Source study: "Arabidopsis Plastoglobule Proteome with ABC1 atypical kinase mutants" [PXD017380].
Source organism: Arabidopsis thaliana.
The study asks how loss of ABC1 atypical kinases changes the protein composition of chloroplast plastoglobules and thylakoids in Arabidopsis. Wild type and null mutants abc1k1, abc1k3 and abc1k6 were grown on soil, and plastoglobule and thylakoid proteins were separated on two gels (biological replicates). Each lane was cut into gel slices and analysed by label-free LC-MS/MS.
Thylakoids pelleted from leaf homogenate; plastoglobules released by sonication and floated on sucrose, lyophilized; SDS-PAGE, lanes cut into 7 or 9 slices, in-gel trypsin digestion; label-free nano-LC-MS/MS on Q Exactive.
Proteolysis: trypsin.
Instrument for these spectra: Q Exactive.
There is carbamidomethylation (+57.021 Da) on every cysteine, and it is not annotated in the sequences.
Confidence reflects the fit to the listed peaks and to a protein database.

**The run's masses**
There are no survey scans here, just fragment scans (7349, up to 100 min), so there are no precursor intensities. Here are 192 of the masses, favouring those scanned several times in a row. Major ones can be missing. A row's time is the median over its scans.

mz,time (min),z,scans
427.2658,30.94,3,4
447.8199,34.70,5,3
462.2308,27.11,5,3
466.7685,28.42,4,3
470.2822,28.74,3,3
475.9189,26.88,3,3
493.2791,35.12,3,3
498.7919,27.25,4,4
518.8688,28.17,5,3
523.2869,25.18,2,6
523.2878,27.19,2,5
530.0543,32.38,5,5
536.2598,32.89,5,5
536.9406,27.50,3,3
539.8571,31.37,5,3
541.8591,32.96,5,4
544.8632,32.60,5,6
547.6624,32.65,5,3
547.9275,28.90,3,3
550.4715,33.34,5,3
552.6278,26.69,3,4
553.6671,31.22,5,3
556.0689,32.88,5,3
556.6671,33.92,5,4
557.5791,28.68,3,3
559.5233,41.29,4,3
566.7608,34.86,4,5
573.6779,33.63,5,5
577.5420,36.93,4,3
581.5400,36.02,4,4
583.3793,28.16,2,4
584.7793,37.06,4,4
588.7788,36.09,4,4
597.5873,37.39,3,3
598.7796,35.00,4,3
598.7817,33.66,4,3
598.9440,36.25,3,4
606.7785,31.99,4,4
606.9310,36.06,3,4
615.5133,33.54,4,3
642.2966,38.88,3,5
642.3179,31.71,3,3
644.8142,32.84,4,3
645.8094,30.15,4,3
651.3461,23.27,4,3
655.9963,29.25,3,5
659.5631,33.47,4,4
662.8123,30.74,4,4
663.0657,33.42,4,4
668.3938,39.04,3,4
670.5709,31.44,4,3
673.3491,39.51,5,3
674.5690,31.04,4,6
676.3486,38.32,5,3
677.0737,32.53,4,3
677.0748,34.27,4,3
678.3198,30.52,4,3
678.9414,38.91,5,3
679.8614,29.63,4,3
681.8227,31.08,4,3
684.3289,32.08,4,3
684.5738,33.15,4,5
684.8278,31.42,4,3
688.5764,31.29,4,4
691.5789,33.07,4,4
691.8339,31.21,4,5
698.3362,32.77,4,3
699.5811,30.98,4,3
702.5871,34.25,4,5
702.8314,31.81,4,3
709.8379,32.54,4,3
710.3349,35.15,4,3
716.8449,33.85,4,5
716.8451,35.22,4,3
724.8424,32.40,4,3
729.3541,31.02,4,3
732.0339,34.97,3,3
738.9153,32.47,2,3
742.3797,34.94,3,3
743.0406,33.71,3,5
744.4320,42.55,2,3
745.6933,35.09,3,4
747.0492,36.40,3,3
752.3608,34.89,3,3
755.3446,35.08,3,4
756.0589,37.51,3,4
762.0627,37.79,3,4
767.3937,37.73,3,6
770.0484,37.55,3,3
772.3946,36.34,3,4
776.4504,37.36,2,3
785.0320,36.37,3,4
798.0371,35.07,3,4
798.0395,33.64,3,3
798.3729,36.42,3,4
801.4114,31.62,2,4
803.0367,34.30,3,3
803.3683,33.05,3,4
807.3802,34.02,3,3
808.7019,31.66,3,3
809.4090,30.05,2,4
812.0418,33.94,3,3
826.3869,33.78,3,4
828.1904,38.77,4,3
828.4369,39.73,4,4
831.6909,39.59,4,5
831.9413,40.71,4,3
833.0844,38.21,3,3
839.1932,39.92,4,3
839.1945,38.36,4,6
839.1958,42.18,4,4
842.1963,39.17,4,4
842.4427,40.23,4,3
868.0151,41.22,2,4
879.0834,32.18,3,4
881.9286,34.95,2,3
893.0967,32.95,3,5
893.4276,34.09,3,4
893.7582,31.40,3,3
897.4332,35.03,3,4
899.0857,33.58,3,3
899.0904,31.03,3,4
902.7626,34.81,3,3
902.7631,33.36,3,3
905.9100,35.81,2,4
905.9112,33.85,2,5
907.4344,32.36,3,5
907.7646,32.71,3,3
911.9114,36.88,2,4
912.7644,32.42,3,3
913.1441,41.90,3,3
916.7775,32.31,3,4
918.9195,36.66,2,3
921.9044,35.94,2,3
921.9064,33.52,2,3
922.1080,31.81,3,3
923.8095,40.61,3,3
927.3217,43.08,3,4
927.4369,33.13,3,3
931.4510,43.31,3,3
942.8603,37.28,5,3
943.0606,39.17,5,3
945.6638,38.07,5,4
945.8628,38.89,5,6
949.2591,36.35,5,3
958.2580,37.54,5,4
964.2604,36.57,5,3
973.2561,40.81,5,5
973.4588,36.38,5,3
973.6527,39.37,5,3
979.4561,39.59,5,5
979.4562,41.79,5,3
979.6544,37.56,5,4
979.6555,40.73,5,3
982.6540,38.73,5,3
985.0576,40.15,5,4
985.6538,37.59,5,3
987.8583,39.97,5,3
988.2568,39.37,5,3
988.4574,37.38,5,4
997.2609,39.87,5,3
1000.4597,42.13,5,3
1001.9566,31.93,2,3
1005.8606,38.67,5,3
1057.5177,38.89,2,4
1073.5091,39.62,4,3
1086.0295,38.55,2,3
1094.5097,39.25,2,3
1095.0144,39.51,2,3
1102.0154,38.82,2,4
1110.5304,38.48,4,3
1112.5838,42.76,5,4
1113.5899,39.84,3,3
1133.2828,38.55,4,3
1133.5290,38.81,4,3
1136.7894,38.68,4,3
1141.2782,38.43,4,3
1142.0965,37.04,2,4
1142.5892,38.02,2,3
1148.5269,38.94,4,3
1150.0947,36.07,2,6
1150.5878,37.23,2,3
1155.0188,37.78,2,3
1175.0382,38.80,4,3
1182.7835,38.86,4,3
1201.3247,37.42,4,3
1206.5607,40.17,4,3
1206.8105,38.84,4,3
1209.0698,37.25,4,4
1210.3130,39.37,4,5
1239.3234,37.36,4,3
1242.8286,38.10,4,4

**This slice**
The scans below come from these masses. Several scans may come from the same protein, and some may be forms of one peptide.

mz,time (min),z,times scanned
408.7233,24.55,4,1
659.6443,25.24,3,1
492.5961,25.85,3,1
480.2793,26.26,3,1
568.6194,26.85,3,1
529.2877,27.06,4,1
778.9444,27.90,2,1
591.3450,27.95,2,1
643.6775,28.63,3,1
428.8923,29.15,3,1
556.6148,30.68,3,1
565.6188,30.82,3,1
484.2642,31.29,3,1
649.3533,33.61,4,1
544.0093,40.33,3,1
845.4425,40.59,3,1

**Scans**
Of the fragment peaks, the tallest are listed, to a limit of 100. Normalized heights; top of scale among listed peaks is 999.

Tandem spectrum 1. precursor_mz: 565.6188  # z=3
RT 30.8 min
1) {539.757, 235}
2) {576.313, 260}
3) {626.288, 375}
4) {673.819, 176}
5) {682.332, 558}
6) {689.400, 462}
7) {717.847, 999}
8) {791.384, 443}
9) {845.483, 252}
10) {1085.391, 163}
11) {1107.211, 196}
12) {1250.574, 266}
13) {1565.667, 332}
Best candidate: IFALGDS[+27.9949]SSLRDSNGK
P(correct): 20%
Also possible: IFALGDSS[+27.9949]SLRDSNGK - 20%
Protein: Alternative NAD(P)H-ubiquinone oxidoreductase C1, chloroplastic/mitochondrial (NDC1, Q8GXR9), if the peptide is right
Peak assignments (top candidate): y14^2 = 717.847; y13^2 = 682.332; y15^2 = 791.384; y12 = 1250.574; y10^2 = 539.757; y13-NH3^2 = 673.819

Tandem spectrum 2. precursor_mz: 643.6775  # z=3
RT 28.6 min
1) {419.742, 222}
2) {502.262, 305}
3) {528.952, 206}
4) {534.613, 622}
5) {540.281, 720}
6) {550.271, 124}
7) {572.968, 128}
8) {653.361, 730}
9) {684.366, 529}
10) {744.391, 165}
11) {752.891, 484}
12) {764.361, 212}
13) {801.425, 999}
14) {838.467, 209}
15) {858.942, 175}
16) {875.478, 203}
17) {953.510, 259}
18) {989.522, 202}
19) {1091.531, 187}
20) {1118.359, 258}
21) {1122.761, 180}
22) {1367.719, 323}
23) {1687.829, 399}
Best candidate: VIDPHTVDVDGKIYTTR
P(correct): 99%
Also possible: none
Protein: Glutathione reductase, chloroplastic (EMB2360, P42770)
Peak assignments: y14^2 = 801.425; y5 = 653.361; y4 = 540.281; y14^3 = 534.613; y12^2 = 684.366; y13^2 = 752.891; y12 = 1367.719; y8 = 953.510; y7^2 = 419.742; y7 = 838.467; b10 = 1091.531; y15^2 = 858.942; b7-H2O = 744.391

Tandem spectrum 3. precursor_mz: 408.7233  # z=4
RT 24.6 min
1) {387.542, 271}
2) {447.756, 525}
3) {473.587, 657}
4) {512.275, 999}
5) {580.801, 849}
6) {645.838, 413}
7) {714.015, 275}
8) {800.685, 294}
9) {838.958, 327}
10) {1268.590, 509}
Best candidate: TLKEHEYIGMVRR
P(correct): 90%
Also possible: none
Protein: Geranylgeranyl diphosphate reductase, chloroplastic (CHLP, Q9CA67)
Peak assignments: y8^2 = 512.275; y9^2 = 580.801; y7^2 = 447.756; y9^3 = 387.542

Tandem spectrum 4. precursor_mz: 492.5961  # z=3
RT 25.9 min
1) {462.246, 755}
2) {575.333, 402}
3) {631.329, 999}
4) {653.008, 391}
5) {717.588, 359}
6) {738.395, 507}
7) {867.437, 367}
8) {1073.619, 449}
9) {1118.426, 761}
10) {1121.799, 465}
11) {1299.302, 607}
Best candidate: TLKEHEYIGMVR
P(correct): 90%
Also possible: none
Protein: Geranylgeranyl diphosphate reductase, chloroplastic (CHLP, Q9CA67)
Peak assignments: y10^2 = 631.329; y4 = 462.246; y6 = 738.395; y5 = 575.333; y7 = 867.437

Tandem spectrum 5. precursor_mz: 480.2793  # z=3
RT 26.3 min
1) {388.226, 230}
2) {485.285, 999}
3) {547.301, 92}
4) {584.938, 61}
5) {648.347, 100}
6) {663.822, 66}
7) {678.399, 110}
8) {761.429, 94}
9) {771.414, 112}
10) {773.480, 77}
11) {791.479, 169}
Best candidate: EKAHVLLYPGGVR
P(correct): 90%
Also possible: none
Protein: Phytyl ester synthase 2, chloroplastic (PES2, Q9LW26)
Peak assignments: y5 = 485.285; y4 = 388.226; b7 = 791.479; b6 = 678.399; y6 = 648.347; y7 = 761.429; b5-H2O = 547.301; b7-H2O = 773.480

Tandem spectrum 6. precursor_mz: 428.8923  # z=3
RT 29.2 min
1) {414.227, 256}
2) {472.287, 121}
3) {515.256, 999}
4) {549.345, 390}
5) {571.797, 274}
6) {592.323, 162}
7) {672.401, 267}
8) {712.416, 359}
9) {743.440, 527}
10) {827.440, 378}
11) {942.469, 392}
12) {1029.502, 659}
Best candidate: AALSDDYFVKR
P(correct): 99%
Also possible: none
Protein: Citrate synthase 3, peroxisomal (CSY3, Q9SJH7)
Peak assignments: y8^2 = 515.256; y8 = 1029.502; y7 = 942.469; y4 = 549.345; y6 = 827.440; y5 = 712.416; y9^2 = 571.797; y6^2 = 414.227

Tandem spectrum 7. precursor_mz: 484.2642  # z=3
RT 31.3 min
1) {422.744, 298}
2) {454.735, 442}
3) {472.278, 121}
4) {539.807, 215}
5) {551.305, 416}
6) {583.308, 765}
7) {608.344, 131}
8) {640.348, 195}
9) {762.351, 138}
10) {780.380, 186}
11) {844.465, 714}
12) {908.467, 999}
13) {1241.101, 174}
Best candidate: ATLSGLPDRVFM[+15.9949]K
P(correct): 60%
Also possible: none
Protein: Glutathione reductase, chloroplastic (EMB2360, P42770), if the peptide is right
Peak assignments: y7 = 908.467; y10^2 = 583.308; y7-CH4SO = 844.465; y7^2 = 454.735; y10-CH4SO^2 = 551.305

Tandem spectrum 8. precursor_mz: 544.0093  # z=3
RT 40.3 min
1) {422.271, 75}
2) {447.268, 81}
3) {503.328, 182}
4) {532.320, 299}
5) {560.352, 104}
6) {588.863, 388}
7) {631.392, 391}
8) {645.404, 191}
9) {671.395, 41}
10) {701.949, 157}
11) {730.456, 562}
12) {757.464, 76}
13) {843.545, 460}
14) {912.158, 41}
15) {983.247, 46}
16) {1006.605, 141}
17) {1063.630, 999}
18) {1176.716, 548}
Best candidate: VQLLLGYLVQSIKR
P(correct): 99%
Also possible: none
Protein: Alternative NAD(P)H-ubiquinone oxidoreductase C1, chloroplastic/mitochondrial (NDC1, Q8GXR9)
Peak assignments: y9 = 1063.630; y6 = 730.456; y10 = 1176.716; y7 = 843.545; y5 = 631.392; y10^2 = 588.863; y9^2 = 532.320; y11^2 = 645.404; y4 = 503.328; y12^2 = 701.949; y8 = 1006.605; y13-NH3^2 = 757.464; y7^2 = 422.271

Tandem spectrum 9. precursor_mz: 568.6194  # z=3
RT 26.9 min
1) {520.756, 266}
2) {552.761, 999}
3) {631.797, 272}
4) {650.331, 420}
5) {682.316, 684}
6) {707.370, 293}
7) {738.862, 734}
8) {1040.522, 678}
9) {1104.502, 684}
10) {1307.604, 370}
Best candidate: NILTSAPDGNREAAM[+15.9949]K
P(correct): 90%
Also possible: none
Protein: Alternative NAD(P)H-ubiquinone oxidoreductase C1, chloroplastic/mitochondrial (NDC1, Q8GXR9)
Peak assignments: y10^2 = 552.761; y14^2 = 738.862; y13^2 = 682.316; y10 = 1104.502; y10-CH4SO = 1040.522; y12^2 = 631.797

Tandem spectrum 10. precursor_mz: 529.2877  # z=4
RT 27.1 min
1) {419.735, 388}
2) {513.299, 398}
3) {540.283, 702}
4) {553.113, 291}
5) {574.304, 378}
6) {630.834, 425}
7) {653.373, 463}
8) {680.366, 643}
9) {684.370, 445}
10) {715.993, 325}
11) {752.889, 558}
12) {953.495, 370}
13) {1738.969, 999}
Relative to scan 2, the neutral mass is about 185.11 Da heavier. Recurring here: scan 2's y4, y5, y7^2, y8, y12^2 and y13^2.
Best candidate: GKVIDPHTVDVDGKIYTTR
P(correct): 90%
Also possible: none
Protein: Glutathione reductase, chloroplastic (EMB2360, P42770)
Peak assignments: y4 = 540.283; y13^2 = 752.889; y5 = 653.373; y12^2 = 684.370; b5 = 513.299; y7^2 = 419.735; y8 = 953.495

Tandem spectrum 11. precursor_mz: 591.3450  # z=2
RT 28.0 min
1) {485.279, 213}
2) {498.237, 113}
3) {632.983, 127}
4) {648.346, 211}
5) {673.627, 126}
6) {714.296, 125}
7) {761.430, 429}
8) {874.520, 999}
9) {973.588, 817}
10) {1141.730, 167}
Relative to scan 5, this peptide measures about 257.14 Da lighter. Shared peaks include that scan's y5, y6 and y7.
Best candidate: AHVLLYPGGVR
P(correct): 99%
Also possible: none
Protein: Phytyl ester synthase 2, chloroplastic (PES2, Q9LW26)
Peak assignments: y8 = 874.520; y9 = 973.588; y7 = 761.430; y5 = 485.279; y6 = 648.346

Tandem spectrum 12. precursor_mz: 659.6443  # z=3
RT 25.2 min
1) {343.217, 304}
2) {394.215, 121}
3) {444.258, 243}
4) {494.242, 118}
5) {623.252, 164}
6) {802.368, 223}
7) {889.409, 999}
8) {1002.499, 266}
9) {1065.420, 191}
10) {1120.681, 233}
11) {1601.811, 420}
Best candidate: AVTNNSGTTEISDNETAPR
P(correct): 60%
Also possible: none
Protein: Alternative NAD(P)H-ubiquinone oxidoreductase C1, chloroplastic/mitochondrial (NDC1, Q8GXR9), if the peptide is right
Peak assignments: y8 = 889.409; y9 = 1002.499; y4 = 444.258; y7 = 802.368

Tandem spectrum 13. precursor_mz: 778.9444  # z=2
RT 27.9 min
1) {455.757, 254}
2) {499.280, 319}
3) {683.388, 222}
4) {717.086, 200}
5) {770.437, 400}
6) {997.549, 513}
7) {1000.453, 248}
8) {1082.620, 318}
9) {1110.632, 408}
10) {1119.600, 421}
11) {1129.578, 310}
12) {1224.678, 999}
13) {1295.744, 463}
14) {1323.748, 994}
Best candidate: LQDRGIVQSINVSK
P(correct): 90%
Also possible: none
Protein: Alternative NAD(P)H-ubiquinone oxidoreductase C1, chloroplastic/mitochondrial (NDC1, Q8GXR9)
Peak assignments: b11 = 1224.678; b12 = 1323.748; b9 = 997.549; a12 = 1295.744; b10 = 1110.632; precursor-NH3^2 = 770.437; b9^2 = 499.280; b8^2 = 455.757; b6 = 683.388

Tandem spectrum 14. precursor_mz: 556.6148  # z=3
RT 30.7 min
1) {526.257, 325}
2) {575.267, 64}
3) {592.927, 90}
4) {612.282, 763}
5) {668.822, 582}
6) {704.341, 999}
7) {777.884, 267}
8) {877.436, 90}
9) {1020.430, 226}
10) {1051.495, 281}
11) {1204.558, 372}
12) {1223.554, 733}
Best candidate: IFALGDSSSLRDSN[+0.9840]GK
P(correct): 80%
Also possible: none
Protein: Alternative NAD(P)H-ubiquinone oxidoreductase C1, chloroplastic/mitochondrial (NDC1, Q8GXR9), if the peptide is right
Peak assignments: y14^2 = 704.341; y12^2 = 612.282; y12 = 1223.554; y13^2 = 668.822; y10^2 = 526.257; y10 = 1051.495; y15^2 = 777.884; y8 = 877.436

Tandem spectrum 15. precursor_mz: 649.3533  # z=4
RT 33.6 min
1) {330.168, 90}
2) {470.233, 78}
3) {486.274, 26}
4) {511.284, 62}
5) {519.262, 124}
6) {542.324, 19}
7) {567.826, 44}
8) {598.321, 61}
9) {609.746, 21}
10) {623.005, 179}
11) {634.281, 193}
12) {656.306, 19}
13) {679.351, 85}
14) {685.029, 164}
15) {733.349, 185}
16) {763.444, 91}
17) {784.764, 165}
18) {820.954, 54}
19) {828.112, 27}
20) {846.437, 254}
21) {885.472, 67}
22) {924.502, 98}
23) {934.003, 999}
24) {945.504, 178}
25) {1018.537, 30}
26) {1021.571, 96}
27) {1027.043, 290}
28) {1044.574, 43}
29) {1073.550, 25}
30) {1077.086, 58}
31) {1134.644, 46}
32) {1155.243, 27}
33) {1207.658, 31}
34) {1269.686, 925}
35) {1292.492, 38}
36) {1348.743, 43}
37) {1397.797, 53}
Best candidate: LESLVWPEDKKPQVVLVDQSER
P(correct): 99%
Also possible: none
Protein: Alternative NAD(P)H-ubiquinone oxidoreductase C1, chloroplastic/mitochondrial (NDC1, Q8GXR9)
Peak assignments: y16^2 = 934.003; y11 = 1269.686; y17^2 = 1027.043; y7 = 846.437; y5 = 634.281; y6 = 733.349; y16^3 = 623.005; y8 = 945.504; y20^3 = 784.764; y17^3 = 685.029; y4 = 519.262; y13^2 = 763.444; b3 = 330.168; y15^2 = 885.472; internal-PEDKK = 598.321; y14^2 = 820.954; y12 = 1397.797; y9 = 1044.574; y17-NH3^2 = 1018.537; internal-SLVW = 486.274; b5 = 542.324

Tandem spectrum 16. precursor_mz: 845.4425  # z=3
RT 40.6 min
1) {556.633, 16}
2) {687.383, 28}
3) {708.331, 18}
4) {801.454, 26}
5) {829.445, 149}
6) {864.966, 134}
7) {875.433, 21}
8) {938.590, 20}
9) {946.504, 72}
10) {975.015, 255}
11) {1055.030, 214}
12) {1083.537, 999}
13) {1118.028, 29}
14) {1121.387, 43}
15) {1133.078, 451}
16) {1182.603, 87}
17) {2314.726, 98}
Best candidate: VAVVGCGYAGVELAATISERLQDR
P(correct): 90%
Also possible: none
Protein: Alternative NAD(P)H-ubiquinone oxidoreductase C1, chloroplastic/mitochondrial (NDC1, Q8GXR9)
Peak assignments: y20^2 = 1083.537; y21^2 = 1133.078; y18^2 = 975.015; y19^2 = 1055.030; y15^2 = 829.445; y16^2 = 864.966; y22^2 = 1182.603; y17^2 = 946.504; y5 = 687.383

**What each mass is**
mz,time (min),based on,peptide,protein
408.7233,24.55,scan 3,TLKEHEYIGMVRR,CHLP
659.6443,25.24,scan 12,AVTNNSGTTEISDNETAPR (uncertain),"NDC1, if the peptide is right"
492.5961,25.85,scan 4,TLKEHEYIGMVR,CHLP
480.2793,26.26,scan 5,EKAHVLLYPGGVR,PES2
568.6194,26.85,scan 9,NILTSAPDGNREAAM[+15.9949]K,NDC1
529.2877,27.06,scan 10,GKVIDPHTVDVDGKIYTTR,EMB2360
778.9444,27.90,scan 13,LQDRGIVQSINVSK,NDC1
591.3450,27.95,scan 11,AHVLLYPGGVR,PES2
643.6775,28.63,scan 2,VIDPHTVDVDGKIYTTR,EMB2360
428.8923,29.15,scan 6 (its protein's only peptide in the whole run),AALSDDYFVKR,CSY3 (rests on one peptide)
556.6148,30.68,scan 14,IFALGDSSSLRDSN[+0.9840]GK (uncertain),"NDC1, if the peptide is right"
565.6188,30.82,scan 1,IFALGDS[+27.9949]SSLRDSNGK (only a guess),"NDC1, if the peptide is right"
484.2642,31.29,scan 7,ATLSGLPDRVFM[+15.9949]K (uncertain),"EMB2360, if the peptide is right"
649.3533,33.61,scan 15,LESLVWPEDKKPQVVLVDQSER,NDC1
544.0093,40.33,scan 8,VQLLLGYLVQSIKR,NDC1
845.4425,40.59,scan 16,VAVVGCGYAGVELAATISERLQDR,NDC1

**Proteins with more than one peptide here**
- Scans 2 and 10: 2 peptides of Glutathione reductase, chloroplastic (EMB2360, P42770). These scans cover residues 208-226 of its 565 residues. Scan 7 may belong here too.
- Scans 3 and 4: 2 peptides of Geranylgeranyl diphosphate reductase, chloroplastic (CHLP, Q9CA67). These scans cover residues 135-147 of its 467 residues.
- Scans 5 and 11: 2 peptides of Phytyl ester synthase 2, chloroplastic (PES2, Q9LW26). These scans cover residues 517-529 of its 701 residues.
- Scans 8, 9, 13, 15 and 16: 5 peptides of Alternative NAD(P)H-ubiquinone oxidoreductase C1, chloroplastic/mitochondrial (NDC1, Q8GXR9). These scans cover residues 99-120, 248-297 and 304-317 of its 519 residues. Scans 1, 12 and 14 may belong here too.